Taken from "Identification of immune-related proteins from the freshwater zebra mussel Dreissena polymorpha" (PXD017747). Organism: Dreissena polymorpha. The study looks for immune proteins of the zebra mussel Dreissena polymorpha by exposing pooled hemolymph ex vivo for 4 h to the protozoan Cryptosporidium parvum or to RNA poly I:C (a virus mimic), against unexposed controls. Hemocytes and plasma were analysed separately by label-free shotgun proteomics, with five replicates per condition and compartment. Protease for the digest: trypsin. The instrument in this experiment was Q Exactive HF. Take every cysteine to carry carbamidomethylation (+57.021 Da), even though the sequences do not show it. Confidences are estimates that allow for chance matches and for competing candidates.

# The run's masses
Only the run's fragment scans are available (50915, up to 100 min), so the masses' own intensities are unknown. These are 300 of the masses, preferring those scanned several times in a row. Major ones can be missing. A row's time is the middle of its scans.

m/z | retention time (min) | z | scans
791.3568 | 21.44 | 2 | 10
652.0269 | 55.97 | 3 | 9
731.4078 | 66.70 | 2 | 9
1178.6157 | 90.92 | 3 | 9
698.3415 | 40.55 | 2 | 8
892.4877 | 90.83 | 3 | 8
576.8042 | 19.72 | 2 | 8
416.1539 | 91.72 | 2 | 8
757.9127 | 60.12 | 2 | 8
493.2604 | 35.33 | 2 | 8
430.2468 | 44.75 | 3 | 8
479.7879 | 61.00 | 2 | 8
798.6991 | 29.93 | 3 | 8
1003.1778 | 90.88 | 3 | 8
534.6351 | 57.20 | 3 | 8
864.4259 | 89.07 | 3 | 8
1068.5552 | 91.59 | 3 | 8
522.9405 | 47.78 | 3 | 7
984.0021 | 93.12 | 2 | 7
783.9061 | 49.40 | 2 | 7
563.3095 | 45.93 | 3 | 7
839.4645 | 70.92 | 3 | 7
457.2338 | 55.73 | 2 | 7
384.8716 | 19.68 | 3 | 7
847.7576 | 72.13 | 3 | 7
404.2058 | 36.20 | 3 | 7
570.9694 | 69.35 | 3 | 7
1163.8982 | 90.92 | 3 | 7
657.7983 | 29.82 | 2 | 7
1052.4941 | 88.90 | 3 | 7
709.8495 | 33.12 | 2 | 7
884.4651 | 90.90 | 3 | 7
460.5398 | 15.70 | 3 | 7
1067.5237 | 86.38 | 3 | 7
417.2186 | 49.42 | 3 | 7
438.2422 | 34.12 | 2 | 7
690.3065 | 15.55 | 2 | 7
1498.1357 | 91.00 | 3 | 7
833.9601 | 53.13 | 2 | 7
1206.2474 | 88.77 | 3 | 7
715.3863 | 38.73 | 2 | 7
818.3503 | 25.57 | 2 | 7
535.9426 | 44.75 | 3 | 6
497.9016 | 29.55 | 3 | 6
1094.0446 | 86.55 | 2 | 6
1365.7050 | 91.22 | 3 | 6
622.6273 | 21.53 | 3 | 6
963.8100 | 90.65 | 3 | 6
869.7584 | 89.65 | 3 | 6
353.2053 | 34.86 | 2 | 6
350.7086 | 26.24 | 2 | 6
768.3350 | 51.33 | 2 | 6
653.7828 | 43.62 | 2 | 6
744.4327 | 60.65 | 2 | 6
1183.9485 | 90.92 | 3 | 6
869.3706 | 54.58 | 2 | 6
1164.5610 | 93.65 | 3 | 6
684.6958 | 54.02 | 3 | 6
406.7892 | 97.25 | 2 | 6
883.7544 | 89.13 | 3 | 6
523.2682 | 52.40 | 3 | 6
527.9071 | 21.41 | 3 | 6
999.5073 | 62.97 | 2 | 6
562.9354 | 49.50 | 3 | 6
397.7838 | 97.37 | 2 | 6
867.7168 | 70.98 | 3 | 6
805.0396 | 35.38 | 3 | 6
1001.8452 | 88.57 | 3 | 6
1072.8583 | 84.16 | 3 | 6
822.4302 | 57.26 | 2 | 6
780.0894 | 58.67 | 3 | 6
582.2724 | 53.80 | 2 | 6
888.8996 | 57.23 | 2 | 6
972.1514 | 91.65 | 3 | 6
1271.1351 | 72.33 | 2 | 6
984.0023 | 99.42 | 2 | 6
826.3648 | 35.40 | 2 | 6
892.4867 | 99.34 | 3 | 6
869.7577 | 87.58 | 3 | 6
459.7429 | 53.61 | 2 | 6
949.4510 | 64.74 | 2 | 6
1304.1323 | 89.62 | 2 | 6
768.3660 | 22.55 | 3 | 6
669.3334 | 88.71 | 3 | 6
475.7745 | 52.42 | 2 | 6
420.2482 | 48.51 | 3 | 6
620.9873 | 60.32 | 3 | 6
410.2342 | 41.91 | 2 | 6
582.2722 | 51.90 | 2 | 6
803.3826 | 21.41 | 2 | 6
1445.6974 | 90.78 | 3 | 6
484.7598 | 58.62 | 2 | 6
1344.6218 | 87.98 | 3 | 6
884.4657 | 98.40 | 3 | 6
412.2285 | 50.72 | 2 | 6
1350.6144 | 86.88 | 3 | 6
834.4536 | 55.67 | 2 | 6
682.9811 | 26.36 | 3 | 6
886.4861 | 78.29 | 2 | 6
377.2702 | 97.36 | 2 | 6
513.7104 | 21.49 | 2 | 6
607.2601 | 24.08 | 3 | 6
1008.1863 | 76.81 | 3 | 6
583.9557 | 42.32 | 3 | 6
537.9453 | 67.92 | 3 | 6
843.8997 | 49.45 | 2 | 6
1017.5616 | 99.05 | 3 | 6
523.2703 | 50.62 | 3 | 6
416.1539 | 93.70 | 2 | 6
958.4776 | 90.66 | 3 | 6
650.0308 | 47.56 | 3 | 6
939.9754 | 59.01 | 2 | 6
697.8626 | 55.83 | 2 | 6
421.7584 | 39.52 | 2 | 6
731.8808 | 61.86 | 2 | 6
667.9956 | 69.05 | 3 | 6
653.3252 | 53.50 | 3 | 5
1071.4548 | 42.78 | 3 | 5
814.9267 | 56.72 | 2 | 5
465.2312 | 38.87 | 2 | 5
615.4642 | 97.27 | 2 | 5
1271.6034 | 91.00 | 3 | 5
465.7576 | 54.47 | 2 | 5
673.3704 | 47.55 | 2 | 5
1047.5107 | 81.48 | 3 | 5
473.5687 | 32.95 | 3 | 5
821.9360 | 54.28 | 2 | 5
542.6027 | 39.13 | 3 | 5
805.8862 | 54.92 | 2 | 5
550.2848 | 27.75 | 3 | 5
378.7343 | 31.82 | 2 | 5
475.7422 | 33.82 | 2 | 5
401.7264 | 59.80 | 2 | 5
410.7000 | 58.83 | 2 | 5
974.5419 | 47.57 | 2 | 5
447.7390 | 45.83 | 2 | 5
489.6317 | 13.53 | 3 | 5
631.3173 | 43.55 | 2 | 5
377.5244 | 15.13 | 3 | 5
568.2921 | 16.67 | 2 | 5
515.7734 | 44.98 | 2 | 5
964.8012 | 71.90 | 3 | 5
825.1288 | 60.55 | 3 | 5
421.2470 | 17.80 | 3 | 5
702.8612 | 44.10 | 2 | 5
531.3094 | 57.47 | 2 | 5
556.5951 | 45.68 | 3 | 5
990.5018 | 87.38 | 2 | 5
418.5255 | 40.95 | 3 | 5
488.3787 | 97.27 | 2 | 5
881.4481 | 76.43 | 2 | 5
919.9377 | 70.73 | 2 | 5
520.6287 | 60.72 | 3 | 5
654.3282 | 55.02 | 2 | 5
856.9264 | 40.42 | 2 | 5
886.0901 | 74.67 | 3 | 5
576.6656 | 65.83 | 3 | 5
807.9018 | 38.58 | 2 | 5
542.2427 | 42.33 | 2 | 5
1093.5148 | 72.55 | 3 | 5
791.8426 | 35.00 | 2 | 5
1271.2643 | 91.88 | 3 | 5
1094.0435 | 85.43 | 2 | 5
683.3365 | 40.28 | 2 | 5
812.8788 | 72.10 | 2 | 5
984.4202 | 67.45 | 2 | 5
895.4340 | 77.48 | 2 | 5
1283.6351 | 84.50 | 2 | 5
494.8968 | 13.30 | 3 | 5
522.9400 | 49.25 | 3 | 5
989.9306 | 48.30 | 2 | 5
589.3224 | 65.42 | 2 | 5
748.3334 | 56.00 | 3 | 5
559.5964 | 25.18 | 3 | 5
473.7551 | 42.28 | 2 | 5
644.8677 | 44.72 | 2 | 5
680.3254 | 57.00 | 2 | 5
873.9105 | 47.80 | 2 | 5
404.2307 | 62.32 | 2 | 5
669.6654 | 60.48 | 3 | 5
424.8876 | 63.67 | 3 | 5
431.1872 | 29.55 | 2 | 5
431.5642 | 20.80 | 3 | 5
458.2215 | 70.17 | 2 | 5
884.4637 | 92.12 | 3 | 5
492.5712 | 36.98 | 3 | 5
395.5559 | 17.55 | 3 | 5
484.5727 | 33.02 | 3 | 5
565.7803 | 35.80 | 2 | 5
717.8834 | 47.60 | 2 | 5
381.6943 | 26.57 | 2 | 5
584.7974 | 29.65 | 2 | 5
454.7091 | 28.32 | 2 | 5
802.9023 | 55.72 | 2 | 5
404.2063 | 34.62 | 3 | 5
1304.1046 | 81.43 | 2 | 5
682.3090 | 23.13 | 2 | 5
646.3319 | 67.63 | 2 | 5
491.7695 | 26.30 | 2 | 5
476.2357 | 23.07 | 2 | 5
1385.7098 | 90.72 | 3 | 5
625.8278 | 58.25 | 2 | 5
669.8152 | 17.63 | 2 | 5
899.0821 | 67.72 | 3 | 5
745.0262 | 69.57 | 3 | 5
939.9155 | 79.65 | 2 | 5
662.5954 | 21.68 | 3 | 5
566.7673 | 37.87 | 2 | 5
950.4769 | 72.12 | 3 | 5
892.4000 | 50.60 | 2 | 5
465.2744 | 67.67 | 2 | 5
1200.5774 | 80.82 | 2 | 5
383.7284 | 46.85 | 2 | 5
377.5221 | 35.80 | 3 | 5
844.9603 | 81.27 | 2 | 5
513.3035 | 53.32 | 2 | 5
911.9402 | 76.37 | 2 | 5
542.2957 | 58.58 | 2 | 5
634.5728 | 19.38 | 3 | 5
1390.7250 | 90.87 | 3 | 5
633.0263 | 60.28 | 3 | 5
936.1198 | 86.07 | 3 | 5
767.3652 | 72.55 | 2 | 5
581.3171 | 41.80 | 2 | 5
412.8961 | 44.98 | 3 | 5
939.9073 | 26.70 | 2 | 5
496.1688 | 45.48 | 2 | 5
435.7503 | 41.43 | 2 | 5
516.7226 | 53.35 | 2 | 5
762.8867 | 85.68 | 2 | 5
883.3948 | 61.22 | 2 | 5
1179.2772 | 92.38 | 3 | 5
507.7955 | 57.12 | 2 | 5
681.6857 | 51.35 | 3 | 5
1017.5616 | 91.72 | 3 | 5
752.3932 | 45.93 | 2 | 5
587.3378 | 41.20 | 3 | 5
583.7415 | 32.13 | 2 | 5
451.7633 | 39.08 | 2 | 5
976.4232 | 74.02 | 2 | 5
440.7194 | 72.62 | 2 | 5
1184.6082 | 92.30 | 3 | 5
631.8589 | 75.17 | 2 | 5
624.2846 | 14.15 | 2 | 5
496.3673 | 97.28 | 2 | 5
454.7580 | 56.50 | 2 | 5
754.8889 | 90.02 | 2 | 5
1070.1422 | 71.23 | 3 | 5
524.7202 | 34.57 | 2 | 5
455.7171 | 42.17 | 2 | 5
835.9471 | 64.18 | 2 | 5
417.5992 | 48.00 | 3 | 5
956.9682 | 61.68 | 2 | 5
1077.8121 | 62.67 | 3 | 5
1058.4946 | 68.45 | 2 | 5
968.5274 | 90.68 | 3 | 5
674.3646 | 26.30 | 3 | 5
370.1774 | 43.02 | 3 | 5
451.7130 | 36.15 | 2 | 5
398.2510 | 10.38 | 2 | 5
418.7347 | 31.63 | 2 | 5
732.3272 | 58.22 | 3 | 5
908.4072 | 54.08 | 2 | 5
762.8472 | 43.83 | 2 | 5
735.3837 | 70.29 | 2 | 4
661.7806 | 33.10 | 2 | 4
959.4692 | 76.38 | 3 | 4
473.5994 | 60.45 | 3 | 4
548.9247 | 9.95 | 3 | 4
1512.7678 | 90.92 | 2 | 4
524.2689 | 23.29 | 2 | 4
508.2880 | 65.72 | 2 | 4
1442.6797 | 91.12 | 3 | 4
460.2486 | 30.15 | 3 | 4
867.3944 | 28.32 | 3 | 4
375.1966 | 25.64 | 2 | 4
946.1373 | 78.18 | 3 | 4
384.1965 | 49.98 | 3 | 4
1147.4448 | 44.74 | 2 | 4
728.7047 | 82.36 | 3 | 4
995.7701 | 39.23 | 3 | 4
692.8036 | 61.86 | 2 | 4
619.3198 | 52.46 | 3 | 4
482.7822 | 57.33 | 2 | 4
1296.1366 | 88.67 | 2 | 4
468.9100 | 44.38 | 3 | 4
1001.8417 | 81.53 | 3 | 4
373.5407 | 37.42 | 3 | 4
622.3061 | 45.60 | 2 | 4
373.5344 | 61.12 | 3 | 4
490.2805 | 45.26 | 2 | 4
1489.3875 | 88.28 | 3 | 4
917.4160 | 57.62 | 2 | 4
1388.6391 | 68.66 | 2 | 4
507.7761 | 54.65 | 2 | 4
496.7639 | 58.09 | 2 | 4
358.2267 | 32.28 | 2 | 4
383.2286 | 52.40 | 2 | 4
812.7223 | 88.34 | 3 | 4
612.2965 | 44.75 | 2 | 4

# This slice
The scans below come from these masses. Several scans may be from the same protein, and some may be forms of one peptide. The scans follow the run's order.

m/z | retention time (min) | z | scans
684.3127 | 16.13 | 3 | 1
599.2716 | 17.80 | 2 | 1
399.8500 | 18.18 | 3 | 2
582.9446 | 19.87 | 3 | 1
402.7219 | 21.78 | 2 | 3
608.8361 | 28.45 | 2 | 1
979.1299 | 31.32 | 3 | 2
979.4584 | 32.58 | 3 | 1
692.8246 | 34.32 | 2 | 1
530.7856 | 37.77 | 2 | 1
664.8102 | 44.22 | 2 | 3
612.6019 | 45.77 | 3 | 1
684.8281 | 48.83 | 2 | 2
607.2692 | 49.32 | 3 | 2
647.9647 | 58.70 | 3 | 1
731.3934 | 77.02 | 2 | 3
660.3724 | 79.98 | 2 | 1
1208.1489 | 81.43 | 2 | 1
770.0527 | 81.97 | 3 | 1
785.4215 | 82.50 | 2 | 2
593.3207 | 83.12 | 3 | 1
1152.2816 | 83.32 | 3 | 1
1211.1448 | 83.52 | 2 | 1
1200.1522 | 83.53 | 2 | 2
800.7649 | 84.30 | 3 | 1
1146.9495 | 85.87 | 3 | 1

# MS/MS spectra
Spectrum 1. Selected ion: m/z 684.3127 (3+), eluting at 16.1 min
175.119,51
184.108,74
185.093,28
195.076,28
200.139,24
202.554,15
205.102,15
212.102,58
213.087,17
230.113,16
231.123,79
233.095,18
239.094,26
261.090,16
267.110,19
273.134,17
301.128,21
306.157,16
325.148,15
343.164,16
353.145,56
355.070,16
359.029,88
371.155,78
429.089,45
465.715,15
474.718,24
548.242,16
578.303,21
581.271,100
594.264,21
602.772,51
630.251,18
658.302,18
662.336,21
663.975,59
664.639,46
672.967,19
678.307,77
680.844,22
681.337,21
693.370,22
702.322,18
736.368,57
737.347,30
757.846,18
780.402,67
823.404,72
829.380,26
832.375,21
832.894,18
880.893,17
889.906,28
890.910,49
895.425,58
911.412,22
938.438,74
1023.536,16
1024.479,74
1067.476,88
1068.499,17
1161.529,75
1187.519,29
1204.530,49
Ranked matches:
#1 QTGTMEAKHEDSGTTK[+43.0058]MR 0.85
Matched peaks:
y(1) 175.12
b(2)-H2O 212.10
b(2)-NH3 213.09
b(2) 230.11
y(2) 306.16
b(4)-NH3 371.16
b(10)-H2O++ 548.24
y(4) 578.30
y(10)-NH3++ 594.26
y(10)++ 602.77
b(6)-H2O 630.25
y(11)-NH3++ 658.30
y(5)-NH3 662.34
precursor-H2O+++ 678.31
y(6) 736.37
y(13)-H2O++ 757.85
y(7) 823.40
b(8)-H2O 829.38
y(14)++ 832.38
y(16)++ 911.41
y(8) 938.44
y(9) 1067.48
y(10)-NH3 1187.52
y(10) 1204.53

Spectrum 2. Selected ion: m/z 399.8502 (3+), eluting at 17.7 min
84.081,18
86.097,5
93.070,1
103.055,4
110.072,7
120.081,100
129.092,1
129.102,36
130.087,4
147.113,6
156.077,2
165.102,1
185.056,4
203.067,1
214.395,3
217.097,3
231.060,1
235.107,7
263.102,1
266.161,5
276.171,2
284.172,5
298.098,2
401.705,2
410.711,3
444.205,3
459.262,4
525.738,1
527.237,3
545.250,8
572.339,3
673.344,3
Ranked matches:
#1 FDDFKTCHK 0.99
Matched peaks:
immonium K-NH3 84.08
immonium H 110.07
immonium F 120.08
y(1)-H2O 129.10
y(1)-NH3 130.09
y(1) 147.11
int(DD-CO) 203.07
int(DD) 231.06
a(2) 235.11
b(2) 263.10
y(2)-H2O 266.16
int(FK) 276.17
y(2) 284.17
int(CH) 298.10
y(6)-H2O++ 401.71
y(6)++ 410.71
y(3) 444.21
y(8)++ 525.74
y(4)-H2O 527.24
y(4) 545.25
y(5) 673.34

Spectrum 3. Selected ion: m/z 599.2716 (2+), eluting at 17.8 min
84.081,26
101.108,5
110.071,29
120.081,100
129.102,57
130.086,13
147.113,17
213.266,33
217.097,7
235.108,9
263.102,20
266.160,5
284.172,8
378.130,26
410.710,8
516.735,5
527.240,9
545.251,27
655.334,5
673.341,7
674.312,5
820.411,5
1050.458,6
The same neutral mass as scan 2, at another charge and at about the same time. Shared peaks include that scan's b(2), y(1), y(2), y(4), y(5) and y(6)++.
Ranked matches:
#1 FDDFKTCHK 0.99
Matched peaks:
immonium K-NH3 84.08
immonium K 101.11
immonium H 110.07
immonium F 120.08
y(1)-H2O 129.10
y(1)-NH3 130.09
y(1) 147.11
a(2) 235.11
b(2) 263.10
y(2)-H2O 266.16
y(2) 284.17
b(3) 378.13
y(6)++ 410.71
y(8)-H2O++ 516.74
y(4)-H2O 527.24
y(4) 545.25
y(5)-H2O 655.33
y(5) 673.34
y(6) 820.41
y(8) 1050.46

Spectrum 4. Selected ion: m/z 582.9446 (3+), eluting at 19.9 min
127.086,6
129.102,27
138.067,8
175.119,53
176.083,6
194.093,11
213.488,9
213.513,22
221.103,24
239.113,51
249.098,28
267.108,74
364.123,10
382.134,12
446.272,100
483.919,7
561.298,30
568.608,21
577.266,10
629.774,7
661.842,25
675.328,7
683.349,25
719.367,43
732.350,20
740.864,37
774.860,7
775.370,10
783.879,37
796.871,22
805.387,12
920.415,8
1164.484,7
Ranked matches:
#1 HEDSGTTK[+27.9949]M[+15.9949]RNGITR 0.15
#2 HEDS[+27.9949]GTTKM[+15.9949]RNGITR 0.10
The site of the modification is ambiguous.
Matched peaks for the leading candidate:
y(1) 175.12
a(2) 239.11
b(2)-H2O 249.10
b(2) 267.11
b(3)-H2O 364.12
b(3) 382.13
y(4) 446.27
precursor-NH3+++ 577.27
y(12)++ 683.35
y(13)-NH3++ 732.35
y(13)++ 740.86
y(14)-NH3++ 796.87
y(14)++ 805.39

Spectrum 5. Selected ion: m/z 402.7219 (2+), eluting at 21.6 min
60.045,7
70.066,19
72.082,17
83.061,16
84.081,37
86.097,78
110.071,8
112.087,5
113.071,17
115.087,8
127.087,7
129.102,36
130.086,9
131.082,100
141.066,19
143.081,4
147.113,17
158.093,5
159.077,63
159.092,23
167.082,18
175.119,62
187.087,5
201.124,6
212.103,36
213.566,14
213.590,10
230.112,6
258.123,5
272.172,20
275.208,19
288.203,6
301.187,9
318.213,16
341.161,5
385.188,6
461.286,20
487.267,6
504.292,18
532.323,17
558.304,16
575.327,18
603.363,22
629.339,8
Ranked matches:
#1 ASAAWK[+43.0058]K 0.90
Matched peaks:
immonium S 60.05
immonium K-NH3 84.08
int(AA-CO) 115.09
y(1)-H2O 129.10
y(1)-NH3 130.09
a(2) 131.08
b(2)-H2O 141.07
int(AA) 143.08
y(1) 147.11
b(2) 159.08
immonium W 159.09
b(3)-H2O 212.10
b(3) 230.11
int(AW) 258.12
y(2)-NH3 301.19
y(2) 318.21
y(3)-NH3 487.27
y(3) 504.29
y(4)-NH3 558.30
y(4) 575.33
y(5)-NH3 629.34

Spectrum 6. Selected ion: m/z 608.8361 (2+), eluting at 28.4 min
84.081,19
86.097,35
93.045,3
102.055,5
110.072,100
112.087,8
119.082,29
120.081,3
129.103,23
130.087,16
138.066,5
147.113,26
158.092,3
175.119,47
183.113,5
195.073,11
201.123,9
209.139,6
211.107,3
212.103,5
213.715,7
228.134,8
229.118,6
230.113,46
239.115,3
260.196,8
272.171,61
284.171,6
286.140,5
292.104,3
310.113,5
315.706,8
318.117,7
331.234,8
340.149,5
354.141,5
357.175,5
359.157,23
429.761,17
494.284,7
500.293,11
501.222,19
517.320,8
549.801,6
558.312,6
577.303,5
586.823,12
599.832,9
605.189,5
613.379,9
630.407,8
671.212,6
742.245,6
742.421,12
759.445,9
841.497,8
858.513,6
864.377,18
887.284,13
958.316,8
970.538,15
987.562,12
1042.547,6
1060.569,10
Ranked matches:
#1 TQEVELSVRR 0.50
#2 TQEVEISVRR 0.50
Leucine and isoleucine cannot be told apart here.
Matched peaks for the leading candidate:
immonium L/I 86.10
immonium E 102.06
immonium R-NH3 112.09
y(1)-NH3 158.09
y(1) 175.12
b(2)-H2O 212.10
b(2) 230.11
y(5)++ 315.71
int(QEV) 357.18
b(3) 359.16
y(7)++ 429.76
y(8)++ 494.28
y(4)-NH3 500.29
y(4) 517.32
y(9)-NH3++ 549.80
y(9)++ 558.31
precursor-H2O++ 599.83
y(5)-NH3 613.38
y(5) 630.41
y(6)-NH3 742.42
y(6) 759.45
y(7)-NH3 841.50
y(7) 858.51
y(8)-NH3 970.54
y(8) 987.56
b(9) 1042.55

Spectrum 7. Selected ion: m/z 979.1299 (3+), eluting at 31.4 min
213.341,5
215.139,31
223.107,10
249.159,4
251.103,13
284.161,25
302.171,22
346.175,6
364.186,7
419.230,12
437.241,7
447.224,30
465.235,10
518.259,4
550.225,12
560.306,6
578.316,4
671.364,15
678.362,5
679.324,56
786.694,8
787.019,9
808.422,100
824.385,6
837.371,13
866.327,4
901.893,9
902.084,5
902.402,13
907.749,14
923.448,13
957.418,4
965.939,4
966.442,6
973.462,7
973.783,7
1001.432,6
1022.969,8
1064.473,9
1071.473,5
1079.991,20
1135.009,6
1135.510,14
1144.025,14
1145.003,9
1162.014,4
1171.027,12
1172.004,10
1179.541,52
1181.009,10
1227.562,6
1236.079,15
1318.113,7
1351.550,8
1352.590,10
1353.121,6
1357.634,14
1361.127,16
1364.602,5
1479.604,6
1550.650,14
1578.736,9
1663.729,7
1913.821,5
Ranked matches:
#1 TLSYIAQNNKEGSGDYRDDHPVYHR 0.99
Matched peaks:
b(2) 215.14
int(SY-CO) 223.11
int(SY) 251.10
b(3)-H2O 284.16
b(3) 302.17
int(LSY-H2O) 346.18
int(LSY) 364.19
a(4) 437.24
b(4)-H2O 447.22
b(4) 465.24
int(DYRD) 550.23
b(5)-H2O 560.31
b(5) 578.32
y(5) 671.36
y(10)++ 679.32
y(6) 808.42
y(14)++ 837.37
y(15)++ 901.89
y(15)++ 13C 902.40
y(23)+++ 907.75
y(7) 923.45
y(16)-NH3++ 957.42
y(16)++ 965.94
y(16)++ 13C 966.44
precursor-NH3+++ 973.46
y(17)++ 1022.97
b(19)++ 1064.47
y(18)-NH3++ 1071.47
y(18)++ 1079.99
y(19)-H2O++ 1135.01
y(19)-NH3++ 1135.51
y(19)++ 1144.03
y(20)-NH3++ 1171.03
y(20)++ 1179.54
y(21)-NH3++ 1227.56
y(21)++ 1236.08
y(23)-NH3++ 1352.59
y(10) 1357.63
y(23)++ 1361.13
b(15) 1578.74
y(16)-NH3 1913.82

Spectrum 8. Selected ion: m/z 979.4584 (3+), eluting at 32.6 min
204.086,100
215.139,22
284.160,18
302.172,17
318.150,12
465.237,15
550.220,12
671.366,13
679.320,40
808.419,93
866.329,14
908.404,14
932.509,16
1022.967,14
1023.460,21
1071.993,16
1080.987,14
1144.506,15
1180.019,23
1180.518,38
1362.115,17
Relative to scan 7, this peptide measures about 0.99 Da heavier. Recurring here: scan 7's b(2), b(3), b(4), y(5), y(6), y(10)++ and y(17)++. Moved by the same mass, divided by the ion's charge: that scan's y(19)++ to 1144.51, y(20)++ to 1180.02.
Ranked matches:
#1 TLSYIAQN[+0.9840]NKEGSGDYRDDHPVYHR 0.55
#2 TLSYIAQNN[+0.9840]KEGSGDYRDDHPVYHR 0.25
#3 TLSYIAQ[+0.9840]NNKEGSGDYRDDHPVYHR 0.10
The site of the modification is ambiguous.
Matched peaks for the leading candidate:
b(2) 215.14
b(3)-H2O 284.16
b(3) 302.17
b(4) 465.24
y(5) 671.37
y(10)++ 679.32
y(6) 808.42
y(17)++ 1022.97
y(17)++ 13C 1023.46
y(19)++ 1144.51
y(20)++ 1180.02
y(20)++ 13C 1180.52

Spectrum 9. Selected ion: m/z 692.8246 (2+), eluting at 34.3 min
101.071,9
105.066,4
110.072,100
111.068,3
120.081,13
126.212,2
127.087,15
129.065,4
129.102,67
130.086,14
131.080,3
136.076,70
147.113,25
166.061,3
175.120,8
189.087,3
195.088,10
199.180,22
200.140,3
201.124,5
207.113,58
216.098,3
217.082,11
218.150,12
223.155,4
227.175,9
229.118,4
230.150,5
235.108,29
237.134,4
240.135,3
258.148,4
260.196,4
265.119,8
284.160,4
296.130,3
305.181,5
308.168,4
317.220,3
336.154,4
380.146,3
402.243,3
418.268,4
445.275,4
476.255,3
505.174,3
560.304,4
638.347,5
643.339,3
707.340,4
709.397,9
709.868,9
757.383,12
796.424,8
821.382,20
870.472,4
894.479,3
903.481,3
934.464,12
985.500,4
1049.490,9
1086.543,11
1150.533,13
Ranked matches:
#1 AYTDINM[+15.9949]DQVAK 0.99
Matched peaks:
immonium Q 101.07
y(1)-H2O 129.10
y(1)-NH3 130.09
immonium Y 136.08
y(1) 147.11
int(TD-CO) 189.09
y(2)-H2O 200.14
y(2)-NH3 201.12
a(2) 207.11
int(TD) 217.08
y(2) 218.15
int(DI) 229.12
b(2) 235.11
int(YT) 265.12
y(3) 317.22
b(3) 336.15
int(YTD) 380.15
y(4) 445.28
int(NM[+15.9949]DQ) 505.17
y(5) 560.30
y(6)-CH4SO 643.34
y(6) 707.34
y(7)-CH4SO 757.38
y(7) 821.38
y(8)-CH4SO 870.47
y(8) 934.46
y(9)-CH4SO 985.50
y(9) 1049.49
y(10)-CH4SO 1086.54
y(10) 1150.53

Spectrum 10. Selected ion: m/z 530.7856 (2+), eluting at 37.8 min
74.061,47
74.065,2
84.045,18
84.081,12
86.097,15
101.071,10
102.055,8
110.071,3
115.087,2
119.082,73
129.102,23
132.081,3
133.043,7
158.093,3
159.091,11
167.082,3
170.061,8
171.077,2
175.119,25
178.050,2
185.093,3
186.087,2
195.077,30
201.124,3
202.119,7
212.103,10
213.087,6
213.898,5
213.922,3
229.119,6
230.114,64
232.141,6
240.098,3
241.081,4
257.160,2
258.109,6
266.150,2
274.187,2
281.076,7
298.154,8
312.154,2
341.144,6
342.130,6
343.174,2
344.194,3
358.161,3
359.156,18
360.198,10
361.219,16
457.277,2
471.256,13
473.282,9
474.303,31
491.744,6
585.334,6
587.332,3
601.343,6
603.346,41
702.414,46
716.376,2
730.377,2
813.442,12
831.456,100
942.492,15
Ranked matches:
#1 TQEVELSVR 0.50
#2 TQEVEISVR 0.50
Leucine and isoleucine cannot be told apart here.
Matched peaks for the leading candidate:
a(1) 74.06
immonium E-H2O 84.05
immonium L/I 86.10
immonium Q 101.07
immonium E 102.06
y(1)-NH3 158.09
y(1) 175.12
int(LS) 201.12
a(2) 202.12
b(2)-H2O 212.10
b(2)-NH3 213.09
int(EV) 229.12
b(2) 230.11
int(QE-H2O) 240.10
y(2)-NH3 257.16
int(QE) 258.11
y(2) 274.19
b(3)-H2O 341.14
b(3)-NH3 342.13
y(3)-NH3 344.19
int(EVE) 358.16
b(3) 359.16
y(3) 361.22
y(4)-NH3 457.28
y(8)-H2O++ 471.26
y(4) 474.30
y(5)-H2O 585.33
y(5) 603.35
y(6) 702.41
y(7)-H2O 813.44
y(7) 831.46
y(8)-NH3 942.49

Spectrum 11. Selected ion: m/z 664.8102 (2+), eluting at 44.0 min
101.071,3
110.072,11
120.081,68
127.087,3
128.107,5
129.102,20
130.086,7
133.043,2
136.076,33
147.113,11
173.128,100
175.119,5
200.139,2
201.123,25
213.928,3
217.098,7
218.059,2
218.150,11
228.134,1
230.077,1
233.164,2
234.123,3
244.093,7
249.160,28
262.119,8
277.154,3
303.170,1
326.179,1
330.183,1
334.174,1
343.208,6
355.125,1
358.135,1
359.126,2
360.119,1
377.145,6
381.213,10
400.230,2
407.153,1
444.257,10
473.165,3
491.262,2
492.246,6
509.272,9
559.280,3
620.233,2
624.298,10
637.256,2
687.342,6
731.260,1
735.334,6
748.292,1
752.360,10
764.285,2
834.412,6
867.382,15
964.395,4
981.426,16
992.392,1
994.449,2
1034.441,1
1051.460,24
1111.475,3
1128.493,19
Ranked matches:
#1 SIFNDQDQYAK 0.99
Matched peaks:
immonium Q 101.07
immonium F 120.08
y(1)-H2O 129.10
y(1)-NH3 130.09
immonium Y 136.08
y(1) 147.11
a(2) 173.13
y(2)-H2O 200.14
b(2) 201.12
y(2) 218.15
int(ND) 230.08
int(FN-CO) 234.12
int(DQ) 244.09
int(FN) 262.12
b(3)-H2O 330.18
int(NDQ) 358.14
int(FND) 377.15
y(3) 381.21
int(DQY) 407.15
int(NDQD) 473.17
y(4)-H2O 491.26
y(4)-NH3 492.25
y(4) 509.27
y(5) 624.30
y(6)-NH3 735.33
y(6) 752.36
y(7) 867.38
y(8)-NH3 964.40
y(8) 981.43
b(9) 1111.48
y(9) 1128.49
Apparently also in the isolation window: YIGCFQDTPAR, 2+, precursor 664.31. Ions: y(1) 175.12, b(2) 277.15, b(3) 334.17, y(3) 343.21, y(4) 444.26, y(5) 559.28, y(6) 687.34, y(7) 834.41, y(9) 1051.46

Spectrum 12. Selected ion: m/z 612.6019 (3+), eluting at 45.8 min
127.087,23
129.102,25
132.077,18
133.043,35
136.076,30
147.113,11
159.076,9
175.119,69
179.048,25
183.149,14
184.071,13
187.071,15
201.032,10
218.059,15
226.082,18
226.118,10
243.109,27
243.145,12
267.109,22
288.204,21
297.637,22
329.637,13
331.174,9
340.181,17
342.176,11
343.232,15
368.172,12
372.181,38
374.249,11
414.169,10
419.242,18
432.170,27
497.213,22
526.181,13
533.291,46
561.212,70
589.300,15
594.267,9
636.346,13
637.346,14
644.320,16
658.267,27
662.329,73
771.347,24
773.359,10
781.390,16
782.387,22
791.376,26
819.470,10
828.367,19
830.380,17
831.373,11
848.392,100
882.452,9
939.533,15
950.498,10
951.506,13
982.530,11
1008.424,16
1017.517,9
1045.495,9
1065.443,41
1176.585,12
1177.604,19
Ranked matches:
#1 M[+15.9949]FHEPIGCGEQ[+0.9840]NMLR 0.80
#2 M[+15.9949]FHEPIGCGEQ[+0.9840]NMIR 0.10
#3 M[+15.9949]FHEPIGCGEQN[+0.9840]MLR 0.05
Matched peaks for the leading candidate:
immonium C(cam) 133.04
int(GE-CO) 159.08
y(1) 175.12
int(GE) 187.07
int(GC) 218.06
int(HE) 267.11
y(2) 288.20
b(5)++ 329.64
b(3)-CH4SO 368.17
y(3) 419.24
b(3) 432.17
b(4)-CH4SO 497.21
y(4) 533.29
b(4) 561.21
b(5)-CH4SO 594.27
b(5) 658.27
y(5) 662.33
b(6) 771.35
y(6)-H2O 773.36
y(6) 791.38
b(7) 828.37
y(7)-H2O 830.38
y(7)-NH3 831.37
y(7) 848.39
y(8) 1008.42
y(9) 1065.44

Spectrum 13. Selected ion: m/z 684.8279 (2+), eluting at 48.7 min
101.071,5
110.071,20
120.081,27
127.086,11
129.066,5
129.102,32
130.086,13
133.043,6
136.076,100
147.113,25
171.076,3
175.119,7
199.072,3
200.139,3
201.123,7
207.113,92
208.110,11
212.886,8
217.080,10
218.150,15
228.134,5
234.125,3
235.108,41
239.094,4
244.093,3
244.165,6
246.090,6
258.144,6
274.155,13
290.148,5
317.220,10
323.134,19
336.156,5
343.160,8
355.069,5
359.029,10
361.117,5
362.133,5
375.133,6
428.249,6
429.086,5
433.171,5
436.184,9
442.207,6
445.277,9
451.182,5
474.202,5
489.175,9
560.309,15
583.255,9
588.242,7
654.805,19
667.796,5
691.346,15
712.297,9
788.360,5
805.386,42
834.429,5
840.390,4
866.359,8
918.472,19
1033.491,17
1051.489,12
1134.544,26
Against scan 9, the neutral mass is about 15.99 Da lighter. Shared peaks include that scan's b(2), b(3), y(1), y(2), y(3), y(4) and y(5). Shifted by that mass: scan 9's y(6) to 691.35, y(7) to 805.39, y(8) to 918.47, y(9) to 1033.49, y(10) to 1134.54.
Ranked matches:
#1 AYTDINMDQVAK 0.99
Matched peaks:
immonium Q 101.07
y(1)-H2O 129.10
y(1)-NH3 130.09
immonium Y 136.08
y(1) 147.11
int(TD-H2O) 199.07
y(2)-H2O 200.14
y(2)-NH3 201.12
a(2) 207.11
int(TD) 217.08
y(2) 218.15
int(IN) 228.13
b(2) 235.11
int(DQ) 244.09
int(NM) 246.09
y(3) 317.22
b(3) 336.16
int(DIN) 343.16
int(NMD) 361.12
int(MDQ) 375.13
y(4)-NH3 428.25
b(4)-H2O 433.17
y(4) 445.28
b(4) 451.18
int(DINM) 474.20
int(NMDQ) 489.18
y(5) 560.31
y(6) 691.35
y(7)-NH3 788.36
y(7) 805.39
y(8) 918.47
y(9) 1033.49
y(10) 1134.54

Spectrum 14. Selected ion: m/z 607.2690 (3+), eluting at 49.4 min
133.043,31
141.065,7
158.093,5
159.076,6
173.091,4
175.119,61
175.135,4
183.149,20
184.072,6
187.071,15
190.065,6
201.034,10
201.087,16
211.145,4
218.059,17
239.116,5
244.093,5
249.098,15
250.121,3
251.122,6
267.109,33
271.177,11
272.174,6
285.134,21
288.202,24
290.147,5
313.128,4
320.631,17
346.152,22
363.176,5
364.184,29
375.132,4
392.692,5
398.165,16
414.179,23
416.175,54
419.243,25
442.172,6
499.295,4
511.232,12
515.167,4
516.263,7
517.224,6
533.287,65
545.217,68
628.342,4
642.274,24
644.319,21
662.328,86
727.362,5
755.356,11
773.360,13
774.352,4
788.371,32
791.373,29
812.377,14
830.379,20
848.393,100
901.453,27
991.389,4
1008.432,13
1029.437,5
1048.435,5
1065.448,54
Ranked matches:
#1 MFHEPIGCGEQ[+0.9840]NMLR 0.85
#2 MFHEPIGCGEQ[+0.9840]NMIR 0.10
Leucine and isoleucine cannot be told apart here.
Matched peaks for the leading candidate:
immonium C(cam) 133.04
y(1)-NH3 158.09
int(GE-CO) 159.08
y(1) 175.12
int(PI-CO) 183.15
int(GE) 187.07
int(GC-CO) 190.07
int(PI) 211.15
int(GC) 218.06
int(HE-CO) 239.12
int(Q[+0.9840]N) 244.09
int(HE-H2O) 249.10
a(2) 251.12
int(HE) 267.11
y(2)-NH3 271.18
int(FH) 285.13
y(2) 288.20
int(Q[+0.9840]NM) 375.13
b(3)-H2O 398.17
int(FHE) 414.18
b(3) 416.18
y(3) 419.24
int(FHEP) 511.23
y(4)-NH3 516.26
a(4) 517.22
y(4) 533.29
b(4) 545.22
b(5) 642.27
y(5) 662.33
a(6) 727.36
b(6) 755.36
y(6)-H2O 773.36
y(6)-NH3 774.35
y(6) 791.37
b(7) 812.38
y(7)-H2O 830.38
y(7) 848.39
y(8)-NH3 991.39
y(8) 1008.43
b(9) 1029.44
y(9) 1065.45

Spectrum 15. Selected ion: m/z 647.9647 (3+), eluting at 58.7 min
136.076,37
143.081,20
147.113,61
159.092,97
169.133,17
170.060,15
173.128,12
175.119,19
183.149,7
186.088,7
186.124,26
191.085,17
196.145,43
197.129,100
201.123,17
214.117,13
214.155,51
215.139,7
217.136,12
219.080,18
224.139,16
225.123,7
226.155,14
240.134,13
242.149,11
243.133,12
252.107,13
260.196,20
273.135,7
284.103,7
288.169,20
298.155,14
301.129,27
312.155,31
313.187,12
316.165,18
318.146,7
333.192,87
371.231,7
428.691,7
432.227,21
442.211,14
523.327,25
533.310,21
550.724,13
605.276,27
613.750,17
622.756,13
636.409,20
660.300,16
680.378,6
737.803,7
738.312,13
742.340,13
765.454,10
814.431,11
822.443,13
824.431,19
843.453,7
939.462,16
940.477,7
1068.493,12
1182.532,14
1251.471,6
Ranked matches:
#1 QISMYHNEDGSFTVWK 0.99
Matched peaks:
immonium Y 136.08
y(1) 147.11
immonium W 159.09
int(IS-CO) 173.13
int(SM-CO) 191.09
int(IS) 201.12
a(2) 214.16
int(SM) 219.08
b(2)-H2O 224.14
b(2)-NH3 225.12
b(2) 242.15
int(HN) 252.11
int(YH-CO) 273.14
int(YH) 301.13
b(3)-NH3 312.16
y(2)-NH3 316.17
y(2) 333.19
b(7)-H2O++ 428.69
b(4)-H2O 442.21
y(4) 533.31
b(9)-H2O++ 550.72
b(5)-H2O 605.28
b(11)-H2O++ 622.76
y(11)++ 660.30
y(5) 680.38
b(6)-H2O 742.34
y(7) 824.43
y(8) 939.46
y(9) 1068.49
y(10) 1182.53

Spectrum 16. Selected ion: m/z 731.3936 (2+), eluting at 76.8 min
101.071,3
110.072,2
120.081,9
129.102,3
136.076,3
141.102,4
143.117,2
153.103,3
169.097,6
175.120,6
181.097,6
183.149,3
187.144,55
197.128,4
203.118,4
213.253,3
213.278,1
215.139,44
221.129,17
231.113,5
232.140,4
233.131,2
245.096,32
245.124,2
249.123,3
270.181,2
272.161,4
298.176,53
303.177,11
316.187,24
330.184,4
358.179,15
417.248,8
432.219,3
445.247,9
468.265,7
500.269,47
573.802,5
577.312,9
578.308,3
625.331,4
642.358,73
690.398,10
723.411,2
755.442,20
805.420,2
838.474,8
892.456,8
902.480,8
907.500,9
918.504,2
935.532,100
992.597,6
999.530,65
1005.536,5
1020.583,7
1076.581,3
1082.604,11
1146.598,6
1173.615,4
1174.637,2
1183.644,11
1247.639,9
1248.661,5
Ranked matches:
#1 TLTFPM[+15.9949]IPLEAGR 0.99
Matched peaks:
immonium F 120.08
y(1) 175.12
a(2) 187.14
b(2)-H2O 197.13
b(2) 215.14
int(TF-CO) 221.13
int(TF-H2O) 231.11
y(2) 232.14
int(PM[+15.9949]) 245.10
int(TF) 249.12
b(3)-H2O 298.18
y(3) 303.18
b(3) 316.19
int(PM[+15.9949]I) 358.18
y(4) 432.22
b(4)-H2O 445.25
y(9)++ 500.27
y(10)++ 573.80
y(6)-NH3 625.33
y(6) 642.36
y(7) 755.44
y(8)-CH4SO 838.47
y(8) 902.48
y(9)-CH4SO 935.53
y(9) 999.53
y(10)-CH4SO 1082.60
y(10) 1146.60
y(11)-CH4SO 1183.64
y(11) 1247.64

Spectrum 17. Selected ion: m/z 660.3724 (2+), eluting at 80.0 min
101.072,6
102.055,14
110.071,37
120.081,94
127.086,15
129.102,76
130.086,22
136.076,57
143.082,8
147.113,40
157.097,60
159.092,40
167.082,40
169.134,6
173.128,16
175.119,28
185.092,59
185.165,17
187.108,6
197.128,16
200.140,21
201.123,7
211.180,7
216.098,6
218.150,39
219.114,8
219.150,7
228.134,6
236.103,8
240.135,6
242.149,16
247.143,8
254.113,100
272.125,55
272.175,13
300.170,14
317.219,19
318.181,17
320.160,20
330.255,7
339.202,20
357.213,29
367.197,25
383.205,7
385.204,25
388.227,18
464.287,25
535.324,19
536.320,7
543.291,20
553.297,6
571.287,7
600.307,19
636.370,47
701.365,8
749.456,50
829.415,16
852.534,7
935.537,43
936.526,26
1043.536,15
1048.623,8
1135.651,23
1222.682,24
Ranked matches:
#1 PSSLWLTAFVAK 0.99
Matched peaks:
immonium F 120.08
y(1)-H2O 129.10
y(1)-NH3 130.09
y(1) 147.11
a(2) 157.10
immonium W 159.09
b(2)-H2O 167.08
b(2) 185.09
y(2)-H2O 200.14
y(2)-NH3 201.12
y(2) 218.15
int(AF) 219.11
int(FV-CO) 219.15
int(FV) 247.14
b(3)-H2O 254.11
b(3) 272.13
int(LW-CO) 272.18
int(LW) 300.17
y(3) 317.22
int(AFV) 318.18
int(TAF) 320.16
a(4) 357.21
b(4)-H2O 367.20
b(4) 385.20
y(4) 464.29
y(5) 535.32
a(5) 543.29
b(5) 571.29
y(6) 636.37
y(7) 749.46
y(8) 935.54
y(9) 1048.62
y(10) 1135.65
y(11) 1222.68

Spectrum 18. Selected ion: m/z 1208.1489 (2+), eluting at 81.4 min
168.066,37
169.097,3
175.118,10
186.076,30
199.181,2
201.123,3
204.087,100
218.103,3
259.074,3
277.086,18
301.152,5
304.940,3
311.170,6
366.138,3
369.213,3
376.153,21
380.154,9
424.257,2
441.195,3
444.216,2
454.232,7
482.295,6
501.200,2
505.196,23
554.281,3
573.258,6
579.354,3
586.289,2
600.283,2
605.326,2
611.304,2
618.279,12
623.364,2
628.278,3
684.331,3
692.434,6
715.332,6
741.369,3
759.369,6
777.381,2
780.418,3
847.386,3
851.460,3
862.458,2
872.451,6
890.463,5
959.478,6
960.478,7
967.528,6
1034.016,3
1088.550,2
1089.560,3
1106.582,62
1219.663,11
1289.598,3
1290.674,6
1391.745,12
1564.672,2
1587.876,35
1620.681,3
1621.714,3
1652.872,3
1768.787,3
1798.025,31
Ranked matches:
#1 M[+15.9949]EVELPLPVTALPGTATANAYIK 0.99
Matched peaks:
int(VT) 201.12
b(2)-H2O 259.07
b(2) 277.09
int(PVTA) 369.21
b(3) 376.15
b(4)-CH4SO 441.20
int(PVTAL) 482.30
b(4) 505.20
b(5)-CH4SO 554.28
b(5) 618.28
b(6) 715.33
y(7) 780.42
y(8) 851.46
y(11)-NH3 1089.56
y(11) 1106.58
y(12) 1219.66
y(14) 1391.75
y(16) 1587.88
y(18) 1798.03

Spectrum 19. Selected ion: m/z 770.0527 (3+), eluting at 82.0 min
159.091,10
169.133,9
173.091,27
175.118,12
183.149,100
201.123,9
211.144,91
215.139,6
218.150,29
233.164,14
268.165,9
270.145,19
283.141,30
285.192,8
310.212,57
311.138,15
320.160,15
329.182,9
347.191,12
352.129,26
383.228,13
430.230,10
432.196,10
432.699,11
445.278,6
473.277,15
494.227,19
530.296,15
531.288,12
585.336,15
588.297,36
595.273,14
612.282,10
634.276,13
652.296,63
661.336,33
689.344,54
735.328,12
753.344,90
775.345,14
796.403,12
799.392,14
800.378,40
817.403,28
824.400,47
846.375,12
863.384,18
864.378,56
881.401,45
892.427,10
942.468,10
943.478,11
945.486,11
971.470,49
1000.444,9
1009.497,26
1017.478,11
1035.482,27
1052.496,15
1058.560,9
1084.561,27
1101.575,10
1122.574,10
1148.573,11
Ranked matches: unidentified

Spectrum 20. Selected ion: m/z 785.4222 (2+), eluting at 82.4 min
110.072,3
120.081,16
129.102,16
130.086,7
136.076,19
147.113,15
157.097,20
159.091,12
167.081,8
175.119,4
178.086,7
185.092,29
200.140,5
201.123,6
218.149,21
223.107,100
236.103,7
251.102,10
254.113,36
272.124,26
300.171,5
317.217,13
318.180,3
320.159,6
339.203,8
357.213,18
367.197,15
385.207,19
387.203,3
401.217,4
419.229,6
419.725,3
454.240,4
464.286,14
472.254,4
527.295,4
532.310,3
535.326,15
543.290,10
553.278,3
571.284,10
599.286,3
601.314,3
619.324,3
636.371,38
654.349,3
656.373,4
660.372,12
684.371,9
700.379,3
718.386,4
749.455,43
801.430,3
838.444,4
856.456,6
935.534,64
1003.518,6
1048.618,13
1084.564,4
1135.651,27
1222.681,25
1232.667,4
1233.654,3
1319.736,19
Relative to scan 17, this peptide measures about 250.10 Da heavier. Recurring here: scan 17's y(4), y(5), y(6), y(7), y(8), y(9), y(10) and y(11).
Ranked matches:
#1 SYPSSLWLTAFVAK 0.99
Matched peaks:
immonium F 120.08
y(1)-H2O 129.10
y(1)-NH3 130.09
immonium Y 136.08
y(1) 147.11
int(PS-CO) 157.10
immonium W 159.09
int(PS-H2O) 167.08
int(PS) 185.09
y(2)-H2O 200.14
y(2)-NH3 201.12
y(2) 218.15
a(2) 223.11
b(2) 251.10
int(PSS-H2O) 254.11
int(PSS) 272.12
int(LW) 300.17
y(3) 317.22
int(AFV) 318.18
a(3) 320.16
int(PSSL) 385.21
int(SLW) 387.20
int(WLT) 401.22
int(TAFV) 419.23
y(4) 464.29
int(WLTA) 472.25
y(5) 535.33
int(PSSLW) 571.28
y(6) 636.37
y(12)++ 660.37
int(PSSLWL) 684.37
y(7) 749.46
y(8) 935.53
y(9) 1048.62
y(10) 1135.65
y(11) 1222.68
y(12) 1319.74

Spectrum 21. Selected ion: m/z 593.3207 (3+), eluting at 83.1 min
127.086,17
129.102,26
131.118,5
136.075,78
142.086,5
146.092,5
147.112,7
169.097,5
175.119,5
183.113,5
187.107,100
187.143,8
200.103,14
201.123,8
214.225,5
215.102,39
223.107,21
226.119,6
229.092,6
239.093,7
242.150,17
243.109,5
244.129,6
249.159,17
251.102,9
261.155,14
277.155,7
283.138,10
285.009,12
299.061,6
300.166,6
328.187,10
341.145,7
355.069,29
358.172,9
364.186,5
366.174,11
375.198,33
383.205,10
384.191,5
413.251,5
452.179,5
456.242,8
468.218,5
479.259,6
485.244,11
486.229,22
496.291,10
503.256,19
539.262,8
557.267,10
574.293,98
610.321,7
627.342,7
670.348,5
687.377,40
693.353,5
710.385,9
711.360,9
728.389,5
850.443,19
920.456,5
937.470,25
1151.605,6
Ranked matches:
#1 DVIQK[+43.0058]TLSYIAQNNK 0.90
Matched peaks:
y(1)-H2O 129.10
immonium Y 136.08
y(1) 147.11
int(LS-H2O) 183.11
a(2) 187.11
int(AQ) 200.10
int(LS) 201.12
b(2) 215.10
int(SY-CO) 223.11
int(NN) 229.09
int(IQ) 242.15
int(QN) 243.11
y(2)-NH3 244.13
int(YI-CO) 249.16
int(SY) 251.10
y(2) 261.16
int(YI) 277.16
int(QK[+43.0058]) 300.17
b(3) 328.19
y(3)-NH3 358.17
int(LSY) 364.19
y(3) 375.20
int(IQK[+43.0058]) 413.25
b(4) 456.24
y(4)-H2O 485.24
y(4)-NH3 486.23
y(4) 503.26
y(5)-NH3 557.27
y(5) 574.29
b(5)-NH3 610.32
b(5) 627.34
y(6)-NH3 670.35
y(6) 687.38
b(6)-H2O 710.39
b(6)-NH3 711.36
b(6) 728.39
y(7) 850.44
y(8) 937.47
y(10) 1151.61

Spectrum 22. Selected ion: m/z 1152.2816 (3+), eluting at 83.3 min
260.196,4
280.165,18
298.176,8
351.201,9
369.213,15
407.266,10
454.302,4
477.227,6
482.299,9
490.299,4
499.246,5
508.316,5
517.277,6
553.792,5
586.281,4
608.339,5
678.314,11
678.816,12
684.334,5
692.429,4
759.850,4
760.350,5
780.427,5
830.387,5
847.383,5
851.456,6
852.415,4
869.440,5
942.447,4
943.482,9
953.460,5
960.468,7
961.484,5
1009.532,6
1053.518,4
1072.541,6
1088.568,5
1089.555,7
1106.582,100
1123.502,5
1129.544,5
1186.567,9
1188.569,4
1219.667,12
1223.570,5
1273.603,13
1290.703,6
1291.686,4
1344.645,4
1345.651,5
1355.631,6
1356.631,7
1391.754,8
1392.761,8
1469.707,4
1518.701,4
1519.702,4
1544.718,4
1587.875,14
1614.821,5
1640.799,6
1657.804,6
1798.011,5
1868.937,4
Ranked matches:
#1 LNVGDSPSVK[+43.0058]M[+15.9949]EVELPLPVTALPGTATANAYIK 0.30
Matched peaks:
y(2) 260.20
int(PVT-H2O) 280.17
int(PVT) 298.18
int(PVTA) 369.21
int(PLPV) 407.27
int(PVTAL) 482.30
b(5) 499.25
int(PLPVT) 508.32
y(11)++ 553.79
b(6) 586.28
y(5) 608.34
y(7) 780.43
y(8) 851.46
b(9)-NH3 852.42
b(9) 869.44
y(10) 1009.53
y(11)-H2O 1088.57
y(11)-NH3 1089.56
y(11) 1106.58
y(12) 1219.67
y(13) 1290.70
y(14) 1391.75
y(14) 13C 1392.76
b(14) 1544.72
y(16) 1587.88
b(15)-NH3 1640.80
b(15) 1657.80
y(18) 1798.01

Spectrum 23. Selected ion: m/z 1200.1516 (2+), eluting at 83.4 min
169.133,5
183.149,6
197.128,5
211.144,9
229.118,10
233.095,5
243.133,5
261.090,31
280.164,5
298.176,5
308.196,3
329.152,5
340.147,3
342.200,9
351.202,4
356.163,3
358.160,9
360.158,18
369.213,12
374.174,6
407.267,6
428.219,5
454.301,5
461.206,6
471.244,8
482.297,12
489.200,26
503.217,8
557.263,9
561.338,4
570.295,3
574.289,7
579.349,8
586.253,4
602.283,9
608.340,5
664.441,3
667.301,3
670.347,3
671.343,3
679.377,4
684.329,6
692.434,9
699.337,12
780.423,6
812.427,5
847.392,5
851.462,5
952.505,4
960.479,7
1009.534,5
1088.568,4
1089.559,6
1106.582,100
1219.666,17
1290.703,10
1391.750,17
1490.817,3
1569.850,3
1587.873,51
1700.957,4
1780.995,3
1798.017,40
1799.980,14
Compared with scan 18, the neutral mass is about 15.99 Da lighter. The peaks in common include that scan's y(7), y(8), y(11), y(12), y(14), y(16) and y(18). Shifted by that mass: that scan's b(2) to 261.09, b(3) to 360.16, b(4) to 489.20, b(5) to 602.28, b(6) to 699.34.
Ranked matches:
#1 MEVELPLPVTALPGTATANAYIK 0.99
Matched peaks:
int(PV-CO) 169.13
int(LP-CO) 183.15
int(PV) 197.13
int(LP) 211.14
int(EV) 229.12
a(2) 233.10
int(EL) 243.13
b(2) 261.09
int(PVT-H2O) 280.16
int(PVT) 298.18
int(PLP) 308.20
int(EVE-H2O) 340.15
int(VEL) 342.20
int(EVE) 358.16
b(3) 360.16
int(PVTA) 369.21
int(PLPV) 407.27
a(4) 461.21
int(EVEL) 471.24
int(PVTAL) 482.30
b(4) 489.20
a(5) 574.29
int(PLPVTA) 579.35
b(5) 602.28
y(5) 608.34
a(6) 671.34
y(6) 679.38
b(6) 699.34
y(7) 780.42
b(7) 812.43
y(8) 851.46
y(9) 952.51
y(10) 1009.53
y(11)-H2O 1088.57
y(11)-NH3 1089.56
y(11) 1106.58
y(12) 1219.67
y(13) 1290.70
y(14) 1391.75
y(15) 1490.82
y(16)-H2O 1569.85
y(16) 1587.87
y(17) 1700.96
y(18)-NH3 1781.00
y(18) 1798.02

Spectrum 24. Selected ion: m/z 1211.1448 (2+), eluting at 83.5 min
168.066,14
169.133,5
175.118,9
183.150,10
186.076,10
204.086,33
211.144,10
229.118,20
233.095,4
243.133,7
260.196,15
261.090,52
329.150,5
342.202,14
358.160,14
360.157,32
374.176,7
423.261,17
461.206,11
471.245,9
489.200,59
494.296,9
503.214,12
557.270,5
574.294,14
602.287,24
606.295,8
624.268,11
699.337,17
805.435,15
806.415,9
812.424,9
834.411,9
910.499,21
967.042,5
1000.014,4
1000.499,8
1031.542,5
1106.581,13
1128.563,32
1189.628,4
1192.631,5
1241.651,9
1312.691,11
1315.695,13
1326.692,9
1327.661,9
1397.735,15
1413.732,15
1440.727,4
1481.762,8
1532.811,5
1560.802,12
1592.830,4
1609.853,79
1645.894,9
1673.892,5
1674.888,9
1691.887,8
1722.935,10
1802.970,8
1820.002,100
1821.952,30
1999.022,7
Ranked matches: not identified

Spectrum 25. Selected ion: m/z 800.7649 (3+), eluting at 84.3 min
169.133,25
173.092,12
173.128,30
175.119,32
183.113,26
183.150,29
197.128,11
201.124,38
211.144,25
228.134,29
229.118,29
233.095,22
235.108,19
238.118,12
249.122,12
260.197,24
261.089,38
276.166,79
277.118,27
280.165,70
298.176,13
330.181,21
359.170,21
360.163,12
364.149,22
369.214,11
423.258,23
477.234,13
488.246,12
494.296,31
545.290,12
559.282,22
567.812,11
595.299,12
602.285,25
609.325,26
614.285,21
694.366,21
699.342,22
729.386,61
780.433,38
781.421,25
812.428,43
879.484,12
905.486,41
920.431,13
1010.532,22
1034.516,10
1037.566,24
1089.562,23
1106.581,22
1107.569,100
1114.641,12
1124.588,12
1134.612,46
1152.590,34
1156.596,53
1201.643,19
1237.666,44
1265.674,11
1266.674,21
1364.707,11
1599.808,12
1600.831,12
Against scan 23, this peptide measures about 0.98 Da heavier. Shared peaks include that scan's b(2), b(3), b(5), b(6) and b(7). Shifted by that mass: scan 23's y(5) to 609.33, y(7) to 781.42, y(10) to 1010.53, y(11) to 1107.57.
Ranked matches:
#1 MEVELPLPVTALPGTATAN[+0.9840]AYIK 0.98
Matched peaks:
a(2) 233.10
y(2) 260.20
b(2) 261.09
int(PVT-H2O) 280.17
int(PVT) 298.18
b(3) 360.16
int(PVTA) 369.21
y(3) 423.26
y(4) 494.30
y(11)-H2O++ 545.29
b(5) 602.29
y(5) 609.33
b(6) 699.34
y(7) 781.42
b(7) 812.43
y(10) 1010.53
y(11)-H2O 1089.56
y(11) 1107.57

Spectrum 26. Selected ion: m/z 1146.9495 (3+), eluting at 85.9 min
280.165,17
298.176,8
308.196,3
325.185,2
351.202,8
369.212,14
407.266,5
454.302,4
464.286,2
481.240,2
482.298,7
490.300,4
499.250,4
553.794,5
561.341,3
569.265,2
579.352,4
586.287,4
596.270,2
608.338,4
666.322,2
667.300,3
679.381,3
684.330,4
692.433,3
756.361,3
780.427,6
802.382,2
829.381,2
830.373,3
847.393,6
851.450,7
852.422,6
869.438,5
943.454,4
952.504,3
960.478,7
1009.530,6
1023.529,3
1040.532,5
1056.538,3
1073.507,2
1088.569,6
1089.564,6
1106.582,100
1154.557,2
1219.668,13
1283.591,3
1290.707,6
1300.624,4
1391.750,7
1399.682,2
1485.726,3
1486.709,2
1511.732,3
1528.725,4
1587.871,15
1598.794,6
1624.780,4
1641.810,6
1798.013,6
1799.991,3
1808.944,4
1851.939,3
Against scan 23, the neutral mass is about 1039.54 Da heavier. The peaks in common include that scan's y(9), y(10), y(11), y(12), y(13), y(14), y(16) and y(18). Moved by the same mass: that scan's b(2) to 1300.62 (b(12) here), b(3) to 1399.68 (b(13) here), b(4) to 1528.73 (b(14) here), b(5) to 1641.81 (b(15) here), b(7) to 1851.94 (b(17) here).
Ranked matches:
#1 LNVGDSPSVK[+43.0058]MEVELPLPVTALPGTATANAYIK 0.90
Matched peaks:
int(PVT-H2O) 280.17
int(PVT) 298.18
int(PLP) 308.20
int(PVTA) 369.21
int(PLPV) 407.27
b(5)-H2O 481.24
int(PVTAL) 482.30
b(5) 499.25
y(11)++ 553.79
b(6)-NH3 569.27
int(PLPVTA) 579.35
b(6) 586.29
y(5) 608.34
y(6) 679.38
b(14)-NH3++ 756.36
y(7) 780.43
y(8) 851.45
b(9)-NH3 852.42
b(9) 869.44
y(9) 952.50
y(10) 1009.53
b(10) 1040.53
y(11)-H2O 1088.57
y(11)-NH3 1089.56
y(11) 1106.58
b(11)-NH3 1154.56
y(12) 1219.67
b(12)-NH3 1283.59
y(13) 1290.71
b(12) 1300.62
y(14) 1391.75
b(13) 1399.68
b(14) 1528.73
y(16) 1587.87
b(15)-NH3 1624.78
b(15) 1641.81
y(18) 1798.01
b(17) 1851.94

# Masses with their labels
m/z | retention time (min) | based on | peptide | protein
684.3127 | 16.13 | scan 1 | QTGTMEAKHEDSGTTK[+43.0058]MR | Alpha-2-macroglobulin domain-containing protein (A0A9D4DPQ8)
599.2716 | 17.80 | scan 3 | FDDFKTCHK | Alpha-2-macroglobulin domain-containing protein (A0A9D4DPQ8)
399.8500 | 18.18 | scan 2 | FDDFKTCHK | Alpha-2-macroglobulin domain-containing protein (A0A9D4DPQ8)
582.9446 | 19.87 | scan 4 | HEDSGTTK[+27.9949]M[+15.9949]RNGITR (only a guess) | Alpha-2-macroglobulin domain-containing protein (A0A9D4DPQ8), if the peptide is right
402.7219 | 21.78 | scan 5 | ASAAWK[+43.0058]K | Alpha-2-macroglobulin domain-containing protein (A0A9D4DPQ8)
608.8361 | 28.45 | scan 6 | TQEVELSVRR (I or L uncertain) | Alpha-2-macroglobulin domain-containing protein (A0A9D4DPQ8)
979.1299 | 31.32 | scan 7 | TLSYIAQNNKEGSGDYRDDHPVYHR | Alpha-2-macroglobulin domain-containing protein (A0A9D4DPQ8)
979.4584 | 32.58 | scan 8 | TLSYIAQN[+0.9840]NKEGSGDYRDDHPVYHR (site uncertain) | Alpha-2-macroglobulin domain-containing protein (A0A9D4DPQ8)
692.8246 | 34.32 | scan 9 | AYTDINM[+15.9949]DQVAK | Alpha-2-macroglobulin domain-containing protein (A0A9D4DPQ8)
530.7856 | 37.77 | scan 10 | TQEVELSVR (I or L uncertain) | Alpha-2-macroglobulin domain-containing protein (A0A9D4DPQ8)
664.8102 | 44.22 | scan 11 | SIFNDQDQYAK | Alpha-2-macroglobulin domain-containing protein (A0A9D4DPQ8)
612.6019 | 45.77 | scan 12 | M[+15.9949]FHEPIGCGEQ[+0.9840]NMLR (site uncertain) | Alpha-2-macroglobulin domain-containing protein (A0A9D4DPQ8)
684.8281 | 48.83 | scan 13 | AYTDINMDQVAK | Alpha-2-macroglobulin domain-containing protein (A0A9D4DPQ8)
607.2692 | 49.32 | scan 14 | MFHEPIGCGEQ[+0.9840]NMLR | Alpha-2-macroglobulin domain-containing protein (A0A9D4DPQ8)
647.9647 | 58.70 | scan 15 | QISMYHNEDGSFTVWK | Alpha-2-macroglobulin domain-containing protein (A0A9D4DPQ8)
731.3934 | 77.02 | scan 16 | TLTFPM[+15.9949]IPLEAGR | Alpha-2-macroglobulin domain-containing protein (A0A9D4DPQ8)
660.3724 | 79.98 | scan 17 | PSSLWLTAFVAK | Alpha-2-macroglobulin domain-containing protein (A0A9D4DPQ8)
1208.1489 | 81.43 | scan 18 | M[+15.9949]EVELPLPVTALPGTATANAYIK | Alpha-2-macroglobulin domain-containing protein (A0A9D4DPQ8)
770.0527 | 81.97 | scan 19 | not assigned | -
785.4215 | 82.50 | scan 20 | SYPSSLWLTAFVAK | Alpha-2-macroglobulin domain-containing protein (A0A9D4DPQ8)
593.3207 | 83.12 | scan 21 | DVIQK[+43.0058]TLSYIAQNNK | Alpha-2-macroglobulin domain-containing protein (A0A9D4DPQ8)
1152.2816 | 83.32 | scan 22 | LNVGDSPSVK[+43.0058]M[+15.9949]EVELPLPVTALPGTATANAYIK (only a guess) | Alpha-2-macroglobulin domain-containing protein (A0A9D4DPQ8), if the peptide is right
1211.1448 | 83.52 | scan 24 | not assigned | -
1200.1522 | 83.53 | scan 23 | MEVELPLPVTALPGTATANAYIK | Alpha-2-macroglobulin domain-containing protein (A0A9D4DPQ8)
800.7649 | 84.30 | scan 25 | MEVELPLPVTALPGTATAN[+0.9840]AYIK | Alpha-2-macroglobulin domain-containing protein (A0A9D4DPQ8)
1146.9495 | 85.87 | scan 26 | LNVGDSPSVK[+43.0058]MEVELPLPVTALPGTATANAYIK | Alpha-2-macroglobulin domain-containing protein (A0A9D4DPQ8)

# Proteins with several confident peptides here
- Scans 1, 2, 3, 5, 6, 7, 8, 9, 10, 11, 12, 13, 14, 15, 16, 17, 18, 20, 21, 23, 25 and 26: 16 peptides of Alpha-2-macroglobulin domain-containing protein (DPMN_187017, A0A9D4DPQ8). These scans cover residues 82-93, 343-353, 493-505, 567-599, 617-631, 644-661, 667-696, 712-741, 773-782, 862-870 and 919-925 of its 946 residues. Scans 4 and 22 may belong here too.